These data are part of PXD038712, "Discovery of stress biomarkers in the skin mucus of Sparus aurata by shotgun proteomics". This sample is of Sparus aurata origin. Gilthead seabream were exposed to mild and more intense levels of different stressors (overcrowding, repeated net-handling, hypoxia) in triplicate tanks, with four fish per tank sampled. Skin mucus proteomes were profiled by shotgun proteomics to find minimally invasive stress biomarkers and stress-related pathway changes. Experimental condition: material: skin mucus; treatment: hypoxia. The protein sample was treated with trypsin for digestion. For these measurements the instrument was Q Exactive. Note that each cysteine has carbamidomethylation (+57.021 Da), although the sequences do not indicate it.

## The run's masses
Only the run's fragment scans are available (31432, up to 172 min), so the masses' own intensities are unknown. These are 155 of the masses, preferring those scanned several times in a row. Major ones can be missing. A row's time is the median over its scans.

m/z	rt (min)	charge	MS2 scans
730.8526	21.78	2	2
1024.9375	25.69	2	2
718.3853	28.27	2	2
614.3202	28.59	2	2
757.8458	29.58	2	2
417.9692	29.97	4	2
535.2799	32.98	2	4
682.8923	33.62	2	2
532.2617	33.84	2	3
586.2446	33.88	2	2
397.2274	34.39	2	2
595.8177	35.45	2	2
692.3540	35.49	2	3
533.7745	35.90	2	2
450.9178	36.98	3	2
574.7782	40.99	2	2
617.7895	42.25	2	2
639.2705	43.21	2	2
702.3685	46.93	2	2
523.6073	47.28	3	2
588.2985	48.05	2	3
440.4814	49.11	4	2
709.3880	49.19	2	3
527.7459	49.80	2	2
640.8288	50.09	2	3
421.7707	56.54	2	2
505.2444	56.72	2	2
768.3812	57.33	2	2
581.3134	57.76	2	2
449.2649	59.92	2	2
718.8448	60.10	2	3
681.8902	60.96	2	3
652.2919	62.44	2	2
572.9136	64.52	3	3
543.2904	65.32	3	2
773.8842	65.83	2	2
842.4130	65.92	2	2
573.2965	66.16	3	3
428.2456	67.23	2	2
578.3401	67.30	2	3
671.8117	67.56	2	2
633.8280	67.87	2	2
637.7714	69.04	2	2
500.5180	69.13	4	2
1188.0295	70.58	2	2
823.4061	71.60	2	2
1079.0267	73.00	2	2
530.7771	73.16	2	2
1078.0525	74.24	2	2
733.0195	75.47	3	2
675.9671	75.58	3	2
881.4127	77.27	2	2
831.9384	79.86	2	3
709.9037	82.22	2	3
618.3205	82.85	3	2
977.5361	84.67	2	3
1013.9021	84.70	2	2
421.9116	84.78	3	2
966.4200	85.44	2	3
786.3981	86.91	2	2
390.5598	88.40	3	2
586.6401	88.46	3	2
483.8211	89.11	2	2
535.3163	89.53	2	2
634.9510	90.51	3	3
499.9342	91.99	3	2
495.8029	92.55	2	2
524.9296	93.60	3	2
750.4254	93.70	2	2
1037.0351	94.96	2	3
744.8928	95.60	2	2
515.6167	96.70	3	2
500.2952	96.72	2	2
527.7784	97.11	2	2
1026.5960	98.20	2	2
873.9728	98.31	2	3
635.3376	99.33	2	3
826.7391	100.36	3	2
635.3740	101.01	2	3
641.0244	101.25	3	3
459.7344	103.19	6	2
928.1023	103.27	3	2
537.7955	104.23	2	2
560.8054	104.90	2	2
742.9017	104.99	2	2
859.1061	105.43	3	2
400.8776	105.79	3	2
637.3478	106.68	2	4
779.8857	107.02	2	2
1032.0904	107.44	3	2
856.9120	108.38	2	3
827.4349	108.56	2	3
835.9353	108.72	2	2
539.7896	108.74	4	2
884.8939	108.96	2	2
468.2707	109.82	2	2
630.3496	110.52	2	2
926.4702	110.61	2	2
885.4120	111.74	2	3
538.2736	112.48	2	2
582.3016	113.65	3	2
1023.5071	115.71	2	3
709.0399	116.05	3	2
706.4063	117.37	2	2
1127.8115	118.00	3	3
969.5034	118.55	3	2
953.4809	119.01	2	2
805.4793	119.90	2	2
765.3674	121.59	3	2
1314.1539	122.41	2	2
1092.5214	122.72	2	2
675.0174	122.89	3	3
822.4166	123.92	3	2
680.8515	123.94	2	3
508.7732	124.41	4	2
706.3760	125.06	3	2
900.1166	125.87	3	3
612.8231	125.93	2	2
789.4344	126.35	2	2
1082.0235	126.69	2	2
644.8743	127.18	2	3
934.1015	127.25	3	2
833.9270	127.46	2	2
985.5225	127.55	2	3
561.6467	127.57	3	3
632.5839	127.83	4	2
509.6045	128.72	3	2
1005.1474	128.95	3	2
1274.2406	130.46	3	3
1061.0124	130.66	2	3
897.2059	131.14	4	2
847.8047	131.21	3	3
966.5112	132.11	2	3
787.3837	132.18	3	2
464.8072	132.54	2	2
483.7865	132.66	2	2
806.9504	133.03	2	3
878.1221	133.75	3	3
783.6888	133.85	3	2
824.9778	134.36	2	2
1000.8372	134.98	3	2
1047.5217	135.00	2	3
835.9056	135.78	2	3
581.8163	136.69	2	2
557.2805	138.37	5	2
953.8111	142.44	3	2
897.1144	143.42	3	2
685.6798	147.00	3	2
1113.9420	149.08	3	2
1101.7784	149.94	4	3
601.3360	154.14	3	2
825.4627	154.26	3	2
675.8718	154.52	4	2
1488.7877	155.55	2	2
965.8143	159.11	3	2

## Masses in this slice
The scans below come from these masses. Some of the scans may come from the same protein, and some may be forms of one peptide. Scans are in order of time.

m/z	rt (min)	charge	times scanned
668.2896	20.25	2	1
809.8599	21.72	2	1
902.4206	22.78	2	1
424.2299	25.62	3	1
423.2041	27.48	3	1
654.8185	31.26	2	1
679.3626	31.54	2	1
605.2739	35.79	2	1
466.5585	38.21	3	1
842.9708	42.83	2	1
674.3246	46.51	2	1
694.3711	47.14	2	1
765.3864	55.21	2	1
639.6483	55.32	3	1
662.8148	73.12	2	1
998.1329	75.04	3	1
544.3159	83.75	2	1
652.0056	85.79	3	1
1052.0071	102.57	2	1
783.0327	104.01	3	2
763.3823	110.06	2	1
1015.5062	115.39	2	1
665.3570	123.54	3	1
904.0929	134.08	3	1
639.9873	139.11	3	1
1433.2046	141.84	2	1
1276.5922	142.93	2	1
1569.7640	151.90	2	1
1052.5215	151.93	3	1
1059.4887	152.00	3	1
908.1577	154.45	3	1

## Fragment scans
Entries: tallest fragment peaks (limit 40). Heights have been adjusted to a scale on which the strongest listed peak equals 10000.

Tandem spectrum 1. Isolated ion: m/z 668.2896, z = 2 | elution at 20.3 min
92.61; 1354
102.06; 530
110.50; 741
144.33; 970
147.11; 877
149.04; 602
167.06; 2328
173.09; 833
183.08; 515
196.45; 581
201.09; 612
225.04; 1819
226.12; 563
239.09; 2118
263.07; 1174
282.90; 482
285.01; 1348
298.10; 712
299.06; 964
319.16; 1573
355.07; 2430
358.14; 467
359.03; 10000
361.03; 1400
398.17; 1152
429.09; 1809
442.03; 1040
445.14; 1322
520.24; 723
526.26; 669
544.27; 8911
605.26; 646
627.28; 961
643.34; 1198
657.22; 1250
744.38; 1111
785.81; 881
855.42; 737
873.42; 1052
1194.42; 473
What each peak is:
ion	m/z
y1	147.11
y3	319.16
y5	544.27
y6	643.34
y7	744.38
y8	873.42
b2	201.09
y5-H2O	526.26
y8-H2O	855.42
b2-H2O	183.08
b3-H2O	298.10
b4-H2O	445.14
a1	102.06
a2	173.09
internal PQGD	398.17
Best hit: EADM(+15.99)ETVPQGDK (prob. 0.99)
From: Rho-associated protein kinase (ROCK1, A0A671XTD3)

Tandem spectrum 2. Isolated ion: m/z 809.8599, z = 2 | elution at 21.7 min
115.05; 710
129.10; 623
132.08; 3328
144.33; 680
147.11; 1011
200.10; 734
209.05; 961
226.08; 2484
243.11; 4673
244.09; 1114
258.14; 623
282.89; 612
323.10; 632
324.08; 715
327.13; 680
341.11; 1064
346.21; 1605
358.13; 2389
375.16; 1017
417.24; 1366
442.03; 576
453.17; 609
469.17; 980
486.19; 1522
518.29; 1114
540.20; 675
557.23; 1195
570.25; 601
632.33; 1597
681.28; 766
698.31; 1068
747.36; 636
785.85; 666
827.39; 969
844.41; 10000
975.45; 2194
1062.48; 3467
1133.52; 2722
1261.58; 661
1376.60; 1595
What each peak is:
ion	m/z
y1	147.11
y3	346.21
y4	417.24
y5	518.29
y6	632.33
y7	747.36
y8	844.41
y9	975.45
y10	1062.48
y11	1133.52
y12	1261.58
y13	1376.60
b2	243.11
b3	358.13
b4	486.19
b5	557.23
y1-H2O	129.10
y2-NH3	258.14
y8-NH3	827.39
b2-NH3	226.08
b3-NH3	341.11
b4-NH3	469.17
b5-NH3	540.20
internal QA	200.10
internal QD	244.09
internal PDN	327.13
internal PDNTAA	570.25
Best hit: NQDQASMPDNTAAQK (prob. 0.99)
From: Myosin-10-like (myh14, A0A671X426)

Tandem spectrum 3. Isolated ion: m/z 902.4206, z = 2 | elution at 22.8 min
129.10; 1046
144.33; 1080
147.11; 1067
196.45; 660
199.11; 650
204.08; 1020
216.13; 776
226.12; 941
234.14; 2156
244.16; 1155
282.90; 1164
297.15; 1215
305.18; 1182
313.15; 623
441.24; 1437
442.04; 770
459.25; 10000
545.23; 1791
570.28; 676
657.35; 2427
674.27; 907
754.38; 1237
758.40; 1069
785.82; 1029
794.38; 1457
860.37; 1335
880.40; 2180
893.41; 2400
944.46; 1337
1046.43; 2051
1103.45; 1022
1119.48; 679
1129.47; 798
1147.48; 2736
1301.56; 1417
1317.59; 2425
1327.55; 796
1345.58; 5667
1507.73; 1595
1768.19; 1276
What each peak is:
ion	m/z
y1	147.11
y2	234.14
y3	305.18
y5	459.25
y7	657.35
y8	758.40
y10	944.46
y16++	794.38
b5	545.23
b6	674.27
b8	860.37
b10	1046.43
b11	1147.48
b13	1345.58
y1-H2O	129.10
y2-H2O	216.13
y5-H2O	441.24
b11-H2O	1129.47
a11	1119.48
a13	1317.59
p-H2O++	893.41
internal TP	199.11
internal PGA	226.12
internal PGAS	313.15
Best hit: TDRGDESVGETPTPGASK (prob. 0.99)
From: Splicing factor 3B subunit 1 (SF3B1, A0A671YK81)

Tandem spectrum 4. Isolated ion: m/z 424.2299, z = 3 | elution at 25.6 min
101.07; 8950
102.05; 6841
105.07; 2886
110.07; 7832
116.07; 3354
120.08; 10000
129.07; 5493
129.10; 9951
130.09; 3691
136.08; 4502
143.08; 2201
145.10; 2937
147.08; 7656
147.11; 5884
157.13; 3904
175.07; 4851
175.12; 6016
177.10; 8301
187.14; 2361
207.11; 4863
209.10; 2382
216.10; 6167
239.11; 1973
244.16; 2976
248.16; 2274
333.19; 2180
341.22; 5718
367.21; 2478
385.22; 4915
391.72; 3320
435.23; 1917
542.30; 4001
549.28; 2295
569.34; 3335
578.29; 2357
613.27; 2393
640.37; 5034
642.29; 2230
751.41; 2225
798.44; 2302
What each peak is:
ion	m/z
y1	147.11
y2	248.16
y3	385.22
y5	569.34
y6	640.37
b2	175.07
y1-H2O	129.10
y1-NH3	130.09
y2-NH3++	116.07
y3-H2O	367.21
y7-NH3	751.41
a2	147.08
imm Q	101.07
imm H	110.07
Best hit: SSSQLQAAIHTK (prob. 0.99)
From: Golgin A4 (GOLGA4, A0A671YR02)

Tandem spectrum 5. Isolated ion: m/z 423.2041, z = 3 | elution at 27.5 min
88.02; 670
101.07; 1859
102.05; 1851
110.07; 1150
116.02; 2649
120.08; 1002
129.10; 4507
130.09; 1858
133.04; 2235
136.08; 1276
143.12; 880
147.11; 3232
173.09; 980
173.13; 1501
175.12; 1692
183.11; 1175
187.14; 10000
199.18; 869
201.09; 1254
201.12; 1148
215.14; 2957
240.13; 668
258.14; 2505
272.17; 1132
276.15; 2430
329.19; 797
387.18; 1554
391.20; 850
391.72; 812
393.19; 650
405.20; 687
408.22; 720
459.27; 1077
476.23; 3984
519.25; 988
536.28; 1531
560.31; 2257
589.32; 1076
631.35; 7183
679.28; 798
What each peak is:
ion	m/z
y1	147.11
y2	276.15
y3	405.20
y4	476.23
y5	589.32
b3	391.20
b4	519.25
b5	679.28
y1-H2O	129.10
y1-NH3	130.09
y2-H2O	258.14
y3-H2O	387.18
imm Q	101.07
imm E	102.05
imm F	120.08
imm C(cam)	133.04
Best hit: KFDQCLAEEK (prob. 0.99)
From: Myosin-10-like (myh14, A0A671X426)

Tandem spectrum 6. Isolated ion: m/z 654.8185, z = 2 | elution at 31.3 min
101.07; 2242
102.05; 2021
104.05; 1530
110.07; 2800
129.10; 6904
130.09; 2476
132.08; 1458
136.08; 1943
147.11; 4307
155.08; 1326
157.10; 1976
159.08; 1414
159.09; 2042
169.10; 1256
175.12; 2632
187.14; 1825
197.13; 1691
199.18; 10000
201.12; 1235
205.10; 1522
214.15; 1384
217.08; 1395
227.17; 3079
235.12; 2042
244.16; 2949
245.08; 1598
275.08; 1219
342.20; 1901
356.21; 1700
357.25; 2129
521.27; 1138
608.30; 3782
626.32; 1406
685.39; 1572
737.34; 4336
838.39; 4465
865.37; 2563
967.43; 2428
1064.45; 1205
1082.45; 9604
What each peak is:
ion	m/z
y1	175.12
y5	521.27
y6	608.30
y7	737.34
y8	838.39
y9	967.43
y10	1082.45
b2	227.17
b3	342.20
y10-H2O	1064.45
a2	199.18
internal SA	159.08
internal ES	217.08
internal DE	245.08
imm E	102.05
Best hit: LLDETESATSSR (prob. 0.99)
From: Mesoderm induction early response protein 1 (MIER1, A0A671UTV2)

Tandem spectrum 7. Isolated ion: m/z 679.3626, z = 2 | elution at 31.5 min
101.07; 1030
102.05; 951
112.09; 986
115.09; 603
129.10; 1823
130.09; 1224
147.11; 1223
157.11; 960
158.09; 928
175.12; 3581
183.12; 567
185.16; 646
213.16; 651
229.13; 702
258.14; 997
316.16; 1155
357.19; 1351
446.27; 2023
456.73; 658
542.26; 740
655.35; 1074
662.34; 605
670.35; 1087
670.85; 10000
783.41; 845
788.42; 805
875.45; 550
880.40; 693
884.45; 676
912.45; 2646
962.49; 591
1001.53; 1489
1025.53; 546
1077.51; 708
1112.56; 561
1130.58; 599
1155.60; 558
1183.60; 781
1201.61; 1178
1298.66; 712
What each peak is:
ion	m/z
y1	175.12
y4	446.27
y9	1001.53
y10	1130.58
y11	1201.61
b3	357.19
b5	542.26
b6	655.35
b7	783.41
b8	912.45
b8++	456.73
b9	1025.53
b10	1112.56
b11	1183.60
y1-H2O	157.11
y1-NH3	158.09
y2-NH3	229.13
y3-NH3	316.16
a8	884.45
a11	1155.60
p-H2O++	670.35
p-NH3++	670.85
imm Q	101.07
imm E	102.05
imm R-NH3	112.09
Best hit: RAEGQLQELSAR (prob. 0.99)
From: Myosin-10-like (myh14, A0A671X426)

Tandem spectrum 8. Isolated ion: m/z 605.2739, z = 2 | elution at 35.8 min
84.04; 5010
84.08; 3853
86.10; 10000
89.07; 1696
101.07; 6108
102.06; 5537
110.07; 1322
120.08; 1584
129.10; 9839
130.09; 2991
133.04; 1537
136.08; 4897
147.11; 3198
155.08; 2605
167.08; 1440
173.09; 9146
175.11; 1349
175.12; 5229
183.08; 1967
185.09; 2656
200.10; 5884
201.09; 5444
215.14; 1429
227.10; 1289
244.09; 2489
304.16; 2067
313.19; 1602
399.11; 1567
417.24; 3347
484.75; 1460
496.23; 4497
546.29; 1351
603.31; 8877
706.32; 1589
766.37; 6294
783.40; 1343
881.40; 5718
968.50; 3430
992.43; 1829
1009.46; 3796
What each peak is:
ion	m/z
y1	175.12
y2	304.16
y3	417.24
y4	546.29
y5	603.31
y6	766.37
y7	881.40
y8	1009.46
b2	201.09
y8-NH3	992.43
y8-H2O++	496.23
b2-H2O	183.08
a2	173.09
internal QD	244.09
imm E-H2O	84.04
imm L/I	86.10
imm Q	101.07
imm E	102.06
imm Y	136.08
Best hit: AEQDYGELER (prob. 0.99)
From: Myosin-10-like (myh14, A0A671X426)

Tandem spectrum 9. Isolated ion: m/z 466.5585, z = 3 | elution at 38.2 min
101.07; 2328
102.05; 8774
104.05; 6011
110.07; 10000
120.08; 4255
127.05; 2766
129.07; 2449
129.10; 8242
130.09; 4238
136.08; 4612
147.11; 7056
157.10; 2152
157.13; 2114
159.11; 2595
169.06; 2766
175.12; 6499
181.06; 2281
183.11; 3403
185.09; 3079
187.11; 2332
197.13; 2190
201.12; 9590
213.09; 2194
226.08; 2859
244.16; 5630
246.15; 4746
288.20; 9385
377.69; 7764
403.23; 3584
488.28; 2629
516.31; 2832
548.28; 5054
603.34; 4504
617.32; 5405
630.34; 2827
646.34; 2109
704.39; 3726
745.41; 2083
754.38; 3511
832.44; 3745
What each peak is:
ion	m/z
y1	175.12
y2	246.15
y4	488.28
y5	617.32
y6	754.38
y6++	377.69
b2-H2O	226.08
a1	102.05
imm H	110.07
Best hit: ENESALHEIEAR (prob. 0.90)
From: Golgin A4 (GOLGA4, A0A671YR02)

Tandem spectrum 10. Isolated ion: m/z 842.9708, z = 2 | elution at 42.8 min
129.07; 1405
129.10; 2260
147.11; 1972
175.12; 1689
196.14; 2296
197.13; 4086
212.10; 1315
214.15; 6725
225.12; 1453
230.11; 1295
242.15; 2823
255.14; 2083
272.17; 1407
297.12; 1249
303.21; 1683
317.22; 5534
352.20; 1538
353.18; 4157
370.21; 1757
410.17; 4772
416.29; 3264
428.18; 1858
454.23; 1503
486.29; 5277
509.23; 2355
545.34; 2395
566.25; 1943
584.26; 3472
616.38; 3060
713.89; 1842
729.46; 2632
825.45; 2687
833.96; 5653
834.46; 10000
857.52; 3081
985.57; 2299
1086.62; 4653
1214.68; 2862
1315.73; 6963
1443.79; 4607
What each peak is:
ion	m/z
y1	147.11
y2	303.21
y3	416.29
y4	545.34
y5	616.38
y6	729.46
y7	857.52
y8	985.57
y9	1086.62
y10	1214.68
y11	1315.73
y12	1443.79
b2	242.15
b3	370.21
y1-H2O	129.10
y12-NH3++	713.89
b2-NH3	225.12
b3-H2O	352.20
b3-NH3	353.18
b4-NH3	454.23
a2	214.15
p-H2O++	833.96
p-NH3++	834.46
internal QT-H2O	212.10
internal QT	230.11
Best hit: QIQTQTQQLAELRK (prob. 0.99)
From: Myosin-10-like (myh14, A0A671X426)

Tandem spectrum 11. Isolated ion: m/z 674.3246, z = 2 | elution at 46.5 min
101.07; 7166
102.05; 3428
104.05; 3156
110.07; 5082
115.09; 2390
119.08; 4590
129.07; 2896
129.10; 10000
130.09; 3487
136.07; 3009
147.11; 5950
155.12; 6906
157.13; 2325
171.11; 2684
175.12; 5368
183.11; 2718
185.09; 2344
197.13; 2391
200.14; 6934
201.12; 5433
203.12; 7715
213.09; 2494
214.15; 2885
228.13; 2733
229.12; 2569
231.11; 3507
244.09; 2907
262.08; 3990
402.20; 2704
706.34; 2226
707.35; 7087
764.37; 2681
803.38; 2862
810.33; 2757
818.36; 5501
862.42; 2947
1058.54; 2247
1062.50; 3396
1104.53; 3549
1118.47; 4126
What each peak is:
ion	m/z
y1	147.11
y1-H2O	129.10
y1-NH3	130.09
a2	157.13
imm Q	101.07
imm E	102.05
imm M	104.05
Best hit: LAQQEEELMEK (prob. 0.60)
From: Golgin A4 (GOLGA4, A0A671YR02), if the peptide is right

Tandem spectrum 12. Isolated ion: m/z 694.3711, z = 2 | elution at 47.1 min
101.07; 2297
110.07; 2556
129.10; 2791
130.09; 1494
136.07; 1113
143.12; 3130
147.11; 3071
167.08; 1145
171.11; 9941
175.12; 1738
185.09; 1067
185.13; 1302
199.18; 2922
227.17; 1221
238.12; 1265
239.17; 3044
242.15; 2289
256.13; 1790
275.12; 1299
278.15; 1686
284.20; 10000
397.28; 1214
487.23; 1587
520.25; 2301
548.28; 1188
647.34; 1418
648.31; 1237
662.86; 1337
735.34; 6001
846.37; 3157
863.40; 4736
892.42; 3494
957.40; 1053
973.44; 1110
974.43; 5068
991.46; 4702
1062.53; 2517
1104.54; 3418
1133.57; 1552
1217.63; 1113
What each peak is:
ion	m/z
y1	147.11
y2	278.15
y4	520.25
y5	648.31
y6	735.34
y7	863.40
y8	991.46
y9	1104.54
y10	1217.63
b2	171.11
b3	284.20
b4	397.28
y1-H2O	129.10
y1-NH3	130.09
y7-NH3	846.37
y8-H2O	973.44
y8-NH3	974.43
y8-H2O++	487.23
a2	143.12
internal AL	185.13
internal LL-CO	199.18
internal LL	227.17
internal LQ	242.15
imm Q	101.07
Best hit: VALLQQSQNQMK (prob. 0.99)
From: Moesin a (MSN, A0A671WQX7)

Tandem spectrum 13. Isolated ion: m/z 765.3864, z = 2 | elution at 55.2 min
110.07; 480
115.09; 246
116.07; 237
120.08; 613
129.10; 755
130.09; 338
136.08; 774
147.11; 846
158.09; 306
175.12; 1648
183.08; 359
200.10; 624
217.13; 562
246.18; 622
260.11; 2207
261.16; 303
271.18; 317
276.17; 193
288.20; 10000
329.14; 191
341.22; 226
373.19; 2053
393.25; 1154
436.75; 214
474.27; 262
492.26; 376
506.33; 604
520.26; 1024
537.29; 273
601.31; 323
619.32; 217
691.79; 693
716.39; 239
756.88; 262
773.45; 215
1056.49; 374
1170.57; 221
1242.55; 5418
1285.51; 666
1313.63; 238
What each peak is:
ion	m/z
y1	175.12
y2	288.20
y4	474.27
y6	716.39
y7++	436.75
y10++	601.31
b2	200.10
b3	329.14
b9	1056.49
b11	1242.55
y1-NH3	158.09
y2-NH3	271.18
y8-H2O++	492.26
y11-NH3	1313.63
b2-NH3	183.08
Best hit: AQEEAERLEADLR (prob. 0.90)
From: Moesin a (MSN, A0A671WQX7)

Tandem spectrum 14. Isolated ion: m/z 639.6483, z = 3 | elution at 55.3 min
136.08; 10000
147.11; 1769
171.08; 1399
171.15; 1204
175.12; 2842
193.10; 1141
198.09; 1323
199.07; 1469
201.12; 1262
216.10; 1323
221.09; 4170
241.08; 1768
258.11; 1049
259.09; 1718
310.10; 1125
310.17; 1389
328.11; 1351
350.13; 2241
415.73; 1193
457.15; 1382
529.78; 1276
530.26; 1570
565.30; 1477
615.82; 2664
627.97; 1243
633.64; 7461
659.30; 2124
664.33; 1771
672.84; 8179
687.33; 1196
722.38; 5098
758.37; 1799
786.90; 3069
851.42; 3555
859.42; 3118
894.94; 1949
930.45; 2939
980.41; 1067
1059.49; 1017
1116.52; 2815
What each peak is:
ion	m/z
y1	175.12
y7++	415.73
y9++	529.78
y10++	565.30
y11++	615.82
y12++	672.84
y13++	722.38
y14++	786.90
y15++	851.42
y16++	894.94
b2	216.10
y12-NH3++	664.33
b2-H2O	198.09
b2-NH3	199.07
b3-NH3	328.11
b4-NH3	457.15
p-H2O+++	633.64
internal EE-H2O	241.08
internal EAG	258.11
internal EE	259.09
Best hit: QSEEVNTAVEAGEEIRR (prob. 0.99)
From: Myosin-10-like (myh14, A0A671X426)
Likely interfering peptide: YGEATVEGYYK/2 at m/z 640.29, with y1 147.11, b2 221.09, y2 310.17, b3 350.13, y4 530.26, y5 659.30, y6 758.37, y7 859.42, y8 930.45, y9 1059.49, y10 1116.52

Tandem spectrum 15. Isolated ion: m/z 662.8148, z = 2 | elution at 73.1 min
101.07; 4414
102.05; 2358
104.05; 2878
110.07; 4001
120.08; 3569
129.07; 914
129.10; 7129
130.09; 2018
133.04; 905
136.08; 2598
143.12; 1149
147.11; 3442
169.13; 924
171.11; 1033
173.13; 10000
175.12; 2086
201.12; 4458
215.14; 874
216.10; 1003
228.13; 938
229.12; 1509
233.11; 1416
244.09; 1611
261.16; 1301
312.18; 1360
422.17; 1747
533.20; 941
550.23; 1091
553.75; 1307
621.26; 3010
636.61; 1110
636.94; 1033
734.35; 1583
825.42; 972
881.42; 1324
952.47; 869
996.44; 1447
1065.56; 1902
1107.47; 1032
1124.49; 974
What each peak is:
ion	m/z
y1	147.11
y3	422.17
y4	550.23
y5	621.26
y6	734.35
y7	881.42
y8	996.44
b2	201.12
y1-H2O	129.10
y1-NH3	130.09
y4-NH3	533.20
y9-NH3	1107.47
y9-H2O++	553.75
a2	173.13
internal QD-CO	216.10
internal VQ	228.13
internal QD	244.09
internal FL	261.16
imm Q	101.07
imm F	120.08
imm C(cam)	133.04
Best hit: TVQDFLAQCDK (prob. 0.99)
From: BAG family molecular chaperone regulator 1 (BAG1, A0A671V950)

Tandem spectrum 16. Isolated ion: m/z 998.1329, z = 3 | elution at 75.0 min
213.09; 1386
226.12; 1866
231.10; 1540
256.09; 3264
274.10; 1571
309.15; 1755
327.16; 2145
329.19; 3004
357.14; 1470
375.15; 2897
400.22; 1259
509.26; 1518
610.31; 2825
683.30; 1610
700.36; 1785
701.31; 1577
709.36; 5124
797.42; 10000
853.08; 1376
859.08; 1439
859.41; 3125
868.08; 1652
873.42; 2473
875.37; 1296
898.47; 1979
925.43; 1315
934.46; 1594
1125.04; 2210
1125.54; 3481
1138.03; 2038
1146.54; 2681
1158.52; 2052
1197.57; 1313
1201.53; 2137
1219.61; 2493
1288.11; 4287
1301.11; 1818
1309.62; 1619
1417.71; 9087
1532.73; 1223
What each peak is:
ion	m/z
y3	329.19
y9	797.42
y10	898.47
y13	1219.61
y13++	610.31
y15	1417.71
y15++	709.36
y16	1532.73
y18++	925.43
y22++	1146.54
y26++	1309.62
b3	274.10
b4	375.15
b8	701.31
y11-H2O++	509.26
y15-H2O++	700.36
y22-NH3++	1138.03
y26-NH3++	1301.11
b3-H2O	256.09
b4-H2O	357.14
b8-H2O	683.30
internal DP	213.09
internal PGA	226.12
internal ET	231.10
internal TPGA	327.16
Best hit: GSETPGATPSTR(+0.98)MWDPTPSHTPAGAATPGR (prob. 0.40)
From: Splicing factor 3B subunit 1 (SF3B1, A0A671YK81), if the peptide is right

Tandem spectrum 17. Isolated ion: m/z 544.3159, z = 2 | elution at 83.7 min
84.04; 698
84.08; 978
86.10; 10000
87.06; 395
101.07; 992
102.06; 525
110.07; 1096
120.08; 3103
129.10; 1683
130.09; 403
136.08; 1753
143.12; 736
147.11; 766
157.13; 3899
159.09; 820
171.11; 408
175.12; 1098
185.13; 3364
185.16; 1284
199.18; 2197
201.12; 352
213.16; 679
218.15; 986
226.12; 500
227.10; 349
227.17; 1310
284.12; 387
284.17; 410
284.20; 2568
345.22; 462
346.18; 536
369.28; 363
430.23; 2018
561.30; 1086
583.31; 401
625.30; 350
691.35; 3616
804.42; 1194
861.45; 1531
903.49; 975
What each peak is:
ion	m/z
y1	175.12
y5	691.35
y5++	346.18
y7	861.45
b2	227.17
b3	284.20
a2	199.18
internal LG-CO	143.12
internal LG	171.11
internal PQ	226.12
imm Q-NH3	84.04
imm L/I	86.10
imm Q	101.07
imm Y	136.08
Best hit: LLGLPQYQR (prob. 0.75); else AIVLFNPDAK (prob. 0.15)
More than one sequence is compatible with the scan.
From: Tubulin-specific chaperone D (TBCD, A0A671Z015), if the peptide is right

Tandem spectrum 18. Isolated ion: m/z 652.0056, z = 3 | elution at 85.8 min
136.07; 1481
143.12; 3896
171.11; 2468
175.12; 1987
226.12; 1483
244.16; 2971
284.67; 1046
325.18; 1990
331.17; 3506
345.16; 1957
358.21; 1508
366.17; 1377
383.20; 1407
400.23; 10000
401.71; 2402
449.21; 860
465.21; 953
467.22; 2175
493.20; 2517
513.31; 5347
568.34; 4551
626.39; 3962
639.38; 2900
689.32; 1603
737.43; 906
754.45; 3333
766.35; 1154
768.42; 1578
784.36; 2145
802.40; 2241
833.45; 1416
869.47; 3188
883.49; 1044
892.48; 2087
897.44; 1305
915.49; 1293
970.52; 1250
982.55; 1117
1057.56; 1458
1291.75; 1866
What each peak is:
ion	m/z
y1	175.12
y3	400.23
y4	513.31
y5	626.39
y6	754.45
y7	883.49
y8	970.52
y9	1057.56
b3	366.17
b4	467.22
b7	784.36
b8	897.44
y3-NH3	383.20
y6-NH3	737.43
b4-H2O	449.21
b7-H2O	766.35
internal PQ	226.12
imm Y	136.07
Best hit: EVHTPGYLSSEQLLPQR (prob. 0.99)
From: Moesin a (MSN, A0A671WQX7)

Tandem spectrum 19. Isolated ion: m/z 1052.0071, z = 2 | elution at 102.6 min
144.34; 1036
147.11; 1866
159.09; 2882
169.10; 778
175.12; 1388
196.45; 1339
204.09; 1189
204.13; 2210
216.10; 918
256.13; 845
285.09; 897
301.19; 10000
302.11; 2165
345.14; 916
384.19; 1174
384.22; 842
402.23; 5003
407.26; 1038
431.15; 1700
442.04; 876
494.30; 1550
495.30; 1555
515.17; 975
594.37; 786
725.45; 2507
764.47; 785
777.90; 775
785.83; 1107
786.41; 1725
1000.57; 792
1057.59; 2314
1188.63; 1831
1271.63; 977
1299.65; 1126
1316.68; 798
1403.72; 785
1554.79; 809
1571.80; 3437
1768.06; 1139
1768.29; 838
What each peak is:
ion	m/z
y1	147.11
y2	204.13
y3	301.19
y4	402.23
y7	725.45
y10	1000.57
y11	1057.59
y12	1188.63
y13	1316.68
y14	1403.72
y16	1571.80
y16++	786.41
b2	302.11
b3	431.15
y4-H2O	384.22
y13-NH3	1299.65
internal PA	169.10
internal SQ	216.10
internal PAS	256.13
internal PASQ	384.19
imm W	159.09
Best hit: WDETPASQMGSSTPLLTPGK (prob. 0.99)
From: Splicing factor 3B subunit 1 (SF3B1, A0A671YK81)

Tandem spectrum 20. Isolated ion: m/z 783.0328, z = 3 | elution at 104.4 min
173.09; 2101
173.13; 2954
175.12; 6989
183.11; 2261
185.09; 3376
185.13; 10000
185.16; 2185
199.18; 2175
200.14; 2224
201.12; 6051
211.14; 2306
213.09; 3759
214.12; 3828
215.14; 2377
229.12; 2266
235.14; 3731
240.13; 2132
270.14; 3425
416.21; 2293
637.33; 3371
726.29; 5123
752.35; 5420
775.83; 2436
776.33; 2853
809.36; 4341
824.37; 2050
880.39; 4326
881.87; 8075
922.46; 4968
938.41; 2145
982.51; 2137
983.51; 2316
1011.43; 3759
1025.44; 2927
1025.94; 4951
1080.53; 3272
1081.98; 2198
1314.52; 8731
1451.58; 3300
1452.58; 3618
What each peak is:
ion	m/z
y1	175.12
y7	809.36
y8	880.39
y9	1011.43
y12	1314.52
y13	1451.58
y13++	726.29
y14++	775.83
y16++	881.87
y17++	938.41
y19++	1025.44
y20++	1081.98
b2	185.13
internal LS-CO	173.13
internal LS-H2O	183.11
internal PD-CO	185.09
internal LS	201.12
internal LP	211.14
internal PD	213.09
y14++ 13C	776.33
y19++ 13C	1025.94
y13 13C	1452.58
Best hit: ALLSSLPDVHGDMMASESTTER (prob. 0.99)
From: Tubulin-specific chaperone D (TBCD, A0A671Z015)

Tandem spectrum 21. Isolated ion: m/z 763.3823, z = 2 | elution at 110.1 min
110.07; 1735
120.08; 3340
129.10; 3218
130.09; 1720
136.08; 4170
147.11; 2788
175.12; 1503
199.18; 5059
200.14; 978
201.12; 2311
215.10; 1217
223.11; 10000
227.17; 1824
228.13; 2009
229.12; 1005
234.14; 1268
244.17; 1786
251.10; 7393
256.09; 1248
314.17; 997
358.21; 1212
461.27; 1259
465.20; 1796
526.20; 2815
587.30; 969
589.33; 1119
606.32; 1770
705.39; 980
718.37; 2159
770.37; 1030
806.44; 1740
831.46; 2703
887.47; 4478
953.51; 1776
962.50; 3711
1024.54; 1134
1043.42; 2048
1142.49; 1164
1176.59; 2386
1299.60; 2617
What each peak is:
ion	m/z
y1	147.11
y2	234.14
y4	461.27
y5	589.33
y6	718.37
y7	831.46
y8	962.50
y10	1176.59
b2	251.10
b4	465.20
y1-H2O	129.10
y1-NH3	130.09
a2	223.11
internal NL-CO	200.14
internal LS	201.12
internal VD	215.10
internal NL	228.13
internal VDV	314.17
imm Y	136.08
Best hit: SYVDVMLEQNLSK (prob. 0.99)
From: Splicing factor 3B subunit 1 (SF3B1, A0A671YK81)

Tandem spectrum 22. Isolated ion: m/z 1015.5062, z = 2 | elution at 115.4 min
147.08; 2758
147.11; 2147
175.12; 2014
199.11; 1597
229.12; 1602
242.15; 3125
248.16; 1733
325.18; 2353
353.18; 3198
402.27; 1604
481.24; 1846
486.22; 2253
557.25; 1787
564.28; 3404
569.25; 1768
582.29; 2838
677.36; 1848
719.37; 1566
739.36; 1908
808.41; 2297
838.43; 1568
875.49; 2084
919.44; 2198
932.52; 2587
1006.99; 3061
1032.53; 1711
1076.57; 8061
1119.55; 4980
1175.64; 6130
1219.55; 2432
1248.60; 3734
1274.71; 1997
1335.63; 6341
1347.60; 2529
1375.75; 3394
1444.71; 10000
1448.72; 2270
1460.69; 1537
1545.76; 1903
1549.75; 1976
What each peak is:
ion	m/z
y1	147.11
y2	248.16
y6	719.37
y8	919.44
y9	1032.53
y11	1248.60
y12	1335.63
y13	1448.72
y14	1549.75
b3	353.18
b4	481.24
b5	582.29
b5-H2O	564.28
b6-H2O	677.36
a3	325.18
p-NH3++	1006.99
Best hit: (-17.03)-QQLQTLSSELAEARDETK (prob. 0.99)
From: a variant or close relative of Moesin a (MSN, A0A671WQX7)

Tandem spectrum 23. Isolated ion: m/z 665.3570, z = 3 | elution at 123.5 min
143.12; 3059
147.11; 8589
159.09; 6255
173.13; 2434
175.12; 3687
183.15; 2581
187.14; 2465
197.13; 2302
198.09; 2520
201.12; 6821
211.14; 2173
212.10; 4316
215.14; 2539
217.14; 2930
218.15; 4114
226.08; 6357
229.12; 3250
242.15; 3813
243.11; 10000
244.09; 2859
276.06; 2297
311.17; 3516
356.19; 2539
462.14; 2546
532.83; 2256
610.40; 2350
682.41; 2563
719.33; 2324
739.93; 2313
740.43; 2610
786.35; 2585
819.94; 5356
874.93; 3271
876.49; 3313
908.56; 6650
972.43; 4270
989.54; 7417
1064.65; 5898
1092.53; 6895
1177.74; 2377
What each peak is:
ion	m/z
y1	147.11
y2	218.15
y8	908.56
y10	1064.65
y10++	532.83
y11	1177.74
y12++	682.41
y13++	739.93
y14++	819.94
y15++	876.49
b2	243.11
b3	356.19
y2-NH3	201.12
b2-NH3	226.08
internal VP	197.13
internal QL	242.15
internal CD	276.06
internal CDW	462.14
imm W	159.09
y13++ 13C	740.43
Best hit: NQLCDWLGVPRPQVIAK (prob. 0.99)
From: Tubulin-specific chaperone D (TBCD, A0A671Z015)

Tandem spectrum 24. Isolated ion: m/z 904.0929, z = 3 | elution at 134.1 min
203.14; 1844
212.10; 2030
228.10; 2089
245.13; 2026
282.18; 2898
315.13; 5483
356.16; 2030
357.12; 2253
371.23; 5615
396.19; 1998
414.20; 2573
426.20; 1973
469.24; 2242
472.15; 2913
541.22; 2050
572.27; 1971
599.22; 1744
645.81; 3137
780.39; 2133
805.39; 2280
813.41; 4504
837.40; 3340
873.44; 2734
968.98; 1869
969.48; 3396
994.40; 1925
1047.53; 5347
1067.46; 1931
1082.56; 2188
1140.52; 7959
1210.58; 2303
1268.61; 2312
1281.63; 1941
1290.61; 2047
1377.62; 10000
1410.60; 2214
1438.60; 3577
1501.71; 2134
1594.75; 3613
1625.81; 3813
What each peak is:
ion	m/z
y4	572.27
y6	813.41
y9	1140.52
y10	1268.61
y13	1625.81
y18++	1047.53
b3-NH3	357.12
b4-NH3	472.15
b5-H2O	599.22
b10-H2O	1067.46
internal PSGN	356.16
internal PSGNL	469.24
Best hit: QMNDQPSGNLPFLKPDDIQYFDK (prob. 0.90)
From: Splicing factor 3B subunit 1 (SF3B1, A0A671YK81)

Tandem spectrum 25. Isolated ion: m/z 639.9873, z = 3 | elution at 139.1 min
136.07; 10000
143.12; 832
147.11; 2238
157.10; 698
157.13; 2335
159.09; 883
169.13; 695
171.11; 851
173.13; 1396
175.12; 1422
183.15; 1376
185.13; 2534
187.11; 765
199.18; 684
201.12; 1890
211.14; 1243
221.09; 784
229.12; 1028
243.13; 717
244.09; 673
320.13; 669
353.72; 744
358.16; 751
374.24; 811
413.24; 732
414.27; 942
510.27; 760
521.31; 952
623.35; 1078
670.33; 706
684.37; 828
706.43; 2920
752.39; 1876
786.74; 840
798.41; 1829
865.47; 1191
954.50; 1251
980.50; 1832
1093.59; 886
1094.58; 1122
What each peak is:
ion	m/z
y1	147.11
y3	374.24
y4	521.31
y5	684.37
y6	798.41
y8	954.50
b2	185.13
b6	670.33
a2	157.13
internal GV	157.10
internal DL-CO	201.12
internal YG	221.09
internal DL	229.12
internal LE	243.13
internal QD	244.09
internal DLE	358.16
imm Y	136.07
Best hit: IAQDLEMYGVNYFNIK (prob. 0.99)
From: Moesin a (MSN, A0A671WQX7)

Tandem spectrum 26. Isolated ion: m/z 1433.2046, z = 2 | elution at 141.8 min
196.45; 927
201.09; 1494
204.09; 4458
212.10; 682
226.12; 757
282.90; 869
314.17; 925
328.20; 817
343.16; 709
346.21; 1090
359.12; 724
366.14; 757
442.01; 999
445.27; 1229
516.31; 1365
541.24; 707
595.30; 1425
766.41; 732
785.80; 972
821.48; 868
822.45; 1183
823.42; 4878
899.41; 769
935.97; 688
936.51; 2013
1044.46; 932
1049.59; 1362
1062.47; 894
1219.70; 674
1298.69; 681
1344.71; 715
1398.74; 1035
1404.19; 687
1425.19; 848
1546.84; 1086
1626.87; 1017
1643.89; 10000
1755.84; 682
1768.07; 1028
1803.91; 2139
What each peak is:
ion	m/z
y3	346.21
y4	445.27
y5	516.31
y7	766.41
y8	823.42
y9	936.51
y10	1049.59
y12	1219.70
y15	1546.84
y16	1643.89
y16++	822.45
y17	1803.91
b2	201.09
b3	314.17
b8	899.41
b9	1062.47
y3-H2O	328.20
y16-NH3	1626.87
b9-H2O	1044.46
internal LND	343.16
internal NDE	359.12
internal PPETAV	595.30
Best hit: EAILNDENYCPPETAVLLGSYAVQAK (prob. 0.99)
From: a variant or close relative of Moesin a (MSN, A0A671WQX7)

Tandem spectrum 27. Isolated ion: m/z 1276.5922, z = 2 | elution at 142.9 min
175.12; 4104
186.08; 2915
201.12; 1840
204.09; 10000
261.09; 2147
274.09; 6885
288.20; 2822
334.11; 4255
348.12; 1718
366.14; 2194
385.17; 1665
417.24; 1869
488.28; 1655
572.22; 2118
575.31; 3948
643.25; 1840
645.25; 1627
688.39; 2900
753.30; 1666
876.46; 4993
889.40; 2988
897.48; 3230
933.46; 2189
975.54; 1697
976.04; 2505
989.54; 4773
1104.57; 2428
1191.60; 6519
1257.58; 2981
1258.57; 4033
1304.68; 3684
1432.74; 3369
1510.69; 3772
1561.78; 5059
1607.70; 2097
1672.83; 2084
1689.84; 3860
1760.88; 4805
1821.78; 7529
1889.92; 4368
What each peak is:
ion	m/z
y1	175.12
y2	288.20
y3	417.24
y4	488.28
y5	575.31
y6	688.39
y8	876.46
y9	989.54
y10	1104.57
y11	1191.60
y12	1304.68
y13	1432.74
y14	1561.78
y15	1689.84
y16	1760.88
y17	1889.92
b2	261.09
b3	348.12
y15-NH3	1672.83
b6-H2O	645.25
internal LS	201.12
Best hit: MESESVEAQEQLSDLGMLSAELR (prob. 0.99)
From: Myosin-10-like (myh14, A0A671X426)

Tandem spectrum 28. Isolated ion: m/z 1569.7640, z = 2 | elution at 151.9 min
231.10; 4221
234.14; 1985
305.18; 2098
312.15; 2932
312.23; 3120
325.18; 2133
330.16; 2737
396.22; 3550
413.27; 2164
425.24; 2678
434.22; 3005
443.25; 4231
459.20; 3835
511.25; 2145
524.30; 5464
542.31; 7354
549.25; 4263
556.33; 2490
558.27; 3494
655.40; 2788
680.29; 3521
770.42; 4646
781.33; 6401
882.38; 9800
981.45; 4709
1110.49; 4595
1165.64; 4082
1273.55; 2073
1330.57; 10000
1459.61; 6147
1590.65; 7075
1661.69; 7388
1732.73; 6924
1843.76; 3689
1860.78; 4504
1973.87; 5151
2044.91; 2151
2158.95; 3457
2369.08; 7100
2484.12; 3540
What each peak is:
ion	m/z
y2	234.14
y3	305.18
y4	434.22
y5	549.25
y6	680.29
y7	781.33
y8	882.38
y9	981.45
y10	1110.49
y11	1273.55
y12	1330.57
y13	1459.61
y14	1590.65
y15	1661.69
y16	1732.73
y17	1860.78
y18	1973.87
y19	2044.91
y20	2158.95
y22	2369.08
y23	2484.12
b3	312.23
b4	413.27
b5	542.31
b6	655.40
b7	770.42
b11	1165.64
y17-NH3	1843.76
b5-H2O	524.30
internal TE	231.10
internal VTE-H2O	312.15
internal PIN	325.18
internal VTE	330.16
internal PINA	396.22
internal IVTE	443.25
internal TEID	459.20
Best hit: VIVTEIDPINALQAAMEGYEVTTMDEASK (prob. 0.99)
From: adenosylhomocysteinase (AHCY, A0A671UQ44)

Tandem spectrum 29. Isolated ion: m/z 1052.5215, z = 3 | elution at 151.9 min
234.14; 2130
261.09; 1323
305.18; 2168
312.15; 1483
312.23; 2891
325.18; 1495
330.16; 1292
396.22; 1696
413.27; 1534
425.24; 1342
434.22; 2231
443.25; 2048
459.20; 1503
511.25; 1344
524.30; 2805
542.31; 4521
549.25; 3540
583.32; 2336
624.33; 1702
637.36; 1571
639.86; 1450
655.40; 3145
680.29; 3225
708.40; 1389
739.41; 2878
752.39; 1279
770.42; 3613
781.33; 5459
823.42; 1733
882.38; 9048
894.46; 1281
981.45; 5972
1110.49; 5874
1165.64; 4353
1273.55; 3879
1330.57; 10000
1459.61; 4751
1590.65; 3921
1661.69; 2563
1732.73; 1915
What each peak is:
ion	m/z
y2	234.14
y3	305.18
y4	434.22
y5	549.25
y6	680.29
y7	781.33
y8	882.38
y9	981.45
y10	1110.49
y11	1273.55
y12	1330.57
y13	1459.61
b3	312.23
b4	413.27
b5	542.31
b6	655.40
b7	770.42
b11	1165.64
b5-H2O	524.30
internal VTE-H2O	312.15
internal PIN	325.18
internal VTE	330.16
internal PINA	396.22
internal IVTE	443.25
internal TEID	459.20
Best hit: VIVTEIDPINALQAAM(+15.99)EGYEVTTMDEASK isolated at M+1 (prob. 0.90)
From: adenosylhomocysteinase (AHCY, A0A671UQ44)

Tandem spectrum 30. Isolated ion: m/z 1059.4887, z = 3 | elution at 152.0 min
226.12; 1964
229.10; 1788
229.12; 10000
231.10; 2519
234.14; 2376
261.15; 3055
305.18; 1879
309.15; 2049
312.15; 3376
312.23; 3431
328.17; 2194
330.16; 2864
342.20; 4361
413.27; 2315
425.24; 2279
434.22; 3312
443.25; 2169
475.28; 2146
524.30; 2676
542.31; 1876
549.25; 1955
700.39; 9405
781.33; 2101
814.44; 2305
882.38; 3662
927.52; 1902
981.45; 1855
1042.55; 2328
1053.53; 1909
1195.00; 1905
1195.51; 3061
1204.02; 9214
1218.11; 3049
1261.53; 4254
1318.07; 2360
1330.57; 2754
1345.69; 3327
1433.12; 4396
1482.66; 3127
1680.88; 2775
What each peak is:
ion	m/z
y2	234.14
y3	305.18
y4	434.22
y5	549.25
y7	781.33
y8	882.38
y9	981.45
y12	1330.57
y23++	1261.53
y24++	1318.07
y26++	1433.12
y27++	1482.66
b3	312.23
b4	413.27
b5	542.31
b5-H2O	524.30
internal VTE-H2O	312.15
internal VTE	330.16
internal IVTE	443.25
Best hit: VIVTEIDPINALQAAMEGYEVTTMDEASK, carrying a calcium ion in place of two protons (+37.947 Da) at an undetermined site (prob. 0.40)
From: adenosylhomocysteinase (AHCY, A0A671UQ44), if the peptide is right

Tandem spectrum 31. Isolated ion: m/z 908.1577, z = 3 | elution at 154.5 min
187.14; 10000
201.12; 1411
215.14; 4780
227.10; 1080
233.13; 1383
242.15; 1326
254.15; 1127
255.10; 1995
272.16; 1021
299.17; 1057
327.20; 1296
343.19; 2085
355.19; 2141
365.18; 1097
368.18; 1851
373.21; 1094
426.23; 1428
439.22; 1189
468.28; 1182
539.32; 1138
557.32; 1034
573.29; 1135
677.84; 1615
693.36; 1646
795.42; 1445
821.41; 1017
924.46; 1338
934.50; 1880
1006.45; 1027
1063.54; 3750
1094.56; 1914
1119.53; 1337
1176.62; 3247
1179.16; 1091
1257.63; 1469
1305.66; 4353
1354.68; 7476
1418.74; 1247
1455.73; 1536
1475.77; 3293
What each peak is:
ion	m/z
y7	795.42
y8	924.46
y10	1094.56
y11	1257.63
y12	1354.68
y12++	677.84
y13	1455.73
b2	215.14
b4	373.21
b6	557.32
y5-H2O++	272.16
b4-H2O	355.19
b5-H2O	468.28
b6-H2O	539.32
a2	187.14
internal IS	201.12
internal AIAA	327.20
internal SALA	343.19
Best hit: TISALAIAALAEAATPYGIESFDSVLK (prob. 0.90)
From: Splicing factor 3B subunit 1 (SF3B1, A0A671YK81)

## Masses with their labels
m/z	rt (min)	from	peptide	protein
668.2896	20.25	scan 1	EADM(+15.99)ETVPQGDK	ROCK1
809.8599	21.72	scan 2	NQDQASMPDNTAAQK	myh14
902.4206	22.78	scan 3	TDRGDESVGETPTPGASK	SF3B1
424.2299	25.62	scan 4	SSSQLQAAIHTK	GOLGA4
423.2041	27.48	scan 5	KFDQCLAEEK	myh14
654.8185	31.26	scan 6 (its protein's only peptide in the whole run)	LLDETESATSSR	MIER1 (rests on one peptide)
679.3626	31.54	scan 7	RAEGQLQELSAR	myh14
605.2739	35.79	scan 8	AEQDYGELER	myh14
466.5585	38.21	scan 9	ENESALHEIEAR	GOLGA4
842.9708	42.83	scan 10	QIQTQTQQLAELRK	myh14
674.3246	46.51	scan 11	LAQQEEELMEK (uncertain)	GOLGA4, if the peptide is right
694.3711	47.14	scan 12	VALLQQSQNQMK	MSN
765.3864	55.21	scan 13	AQEEAERLEADLR	MSN
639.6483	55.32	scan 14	QSEEVNTAVEAGEEIRR	myh14
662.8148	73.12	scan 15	TVQDFLAQCDK	BAG1
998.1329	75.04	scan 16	GSETPGATPSTR(+0.98)MWDPTPSHTPAGAATPGR (only a guess)	SF3B1, if the peptide is right
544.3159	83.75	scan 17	LLGLPQYQR (uncertain)	TBCD, if the peptide is right
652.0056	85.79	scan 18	EVHTPGYLSSEQLLPQR	MSN
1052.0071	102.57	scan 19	WDETPASQMGSSTPLLTPGK	SF3B1
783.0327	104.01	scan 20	ALLSSLPDVHGDMMASESTTER	TBCD
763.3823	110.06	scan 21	SYVDVMLEQNLSK	SF3B1
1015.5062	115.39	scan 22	(-17.03)-QQLQTLSSELAEARDETK	a variant or close relative of MSN
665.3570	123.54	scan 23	NQLCDWLGVPRPQVIAK	TBCD
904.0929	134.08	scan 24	QMNDQPSGNLPFLKPDDIQYFDK	SF3B1
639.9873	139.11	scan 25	IAQDLEMYGVNYFNIK	MSN
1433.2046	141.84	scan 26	EAILNDENYCPPETAVLLGSYAVQAK	a variant or close relative of MSN
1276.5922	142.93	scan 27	MESESVEAQEQLSDLGMLSAELR	myh14
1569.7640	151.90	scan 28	VIVTEIDPINALQAAMEGYEVTTMDEASK	AHCY
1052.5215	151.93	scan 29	VIVTEIDPINALQAAM(+15.99)EGYEVTTMDEASK isolated at M+1	AHCY
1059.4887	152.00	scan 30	VIVTEIDPINALQAAMEGYEVTTMDEASK and a calcium ion in place of two protons (+37.947 Da), position not fixed by the fragments (only a guess)	AHCY, if the peptide is right
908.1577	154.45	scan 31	TISALAIAALAEAATPYGIESFDSVLK	SF3B1

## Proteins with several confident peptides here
- Scans 2, 5, 7, 8, 10, 14 and 27: 7 peptides of Myosin-10-like (myh14, A0A671X426). These scans cover residues 383-397, 915-924, 1104-1126, 1300-1311, 1409-1439 and 1496-1505 of its 2039 residues.
- Scans 3, 19, 21, 24 and 31: 5 peptides of Splicing factor 3B subunit 1 (SF3B1, A0A671YK81). These scans cover residues 152-164, 326-343, 348-367, 465-487 and 713-739 of its 1314 residues. Scan 16 may belong here too.
- Scans 4 and 9: 2 peptides of Golgin A4 (GOLGA4, A0A671YR02). These scans cover residues 1215-1226 and 1668-1679 of its 2044 residues. Scan 11 may belong here too.
- Scans 12, 13, 18, 22, 25 and 26: 6 peptides of Moesin a (MSN, A0A671WQX7) or of its close relatives.
- Scans 20 and 23: 2 peptides of Tubulin-specific chaperone D (TBCD, A0A671Z015). These scans cover residues 38-59 and 1174-1190 of its 1196 residues. Scan 17 may belong here too.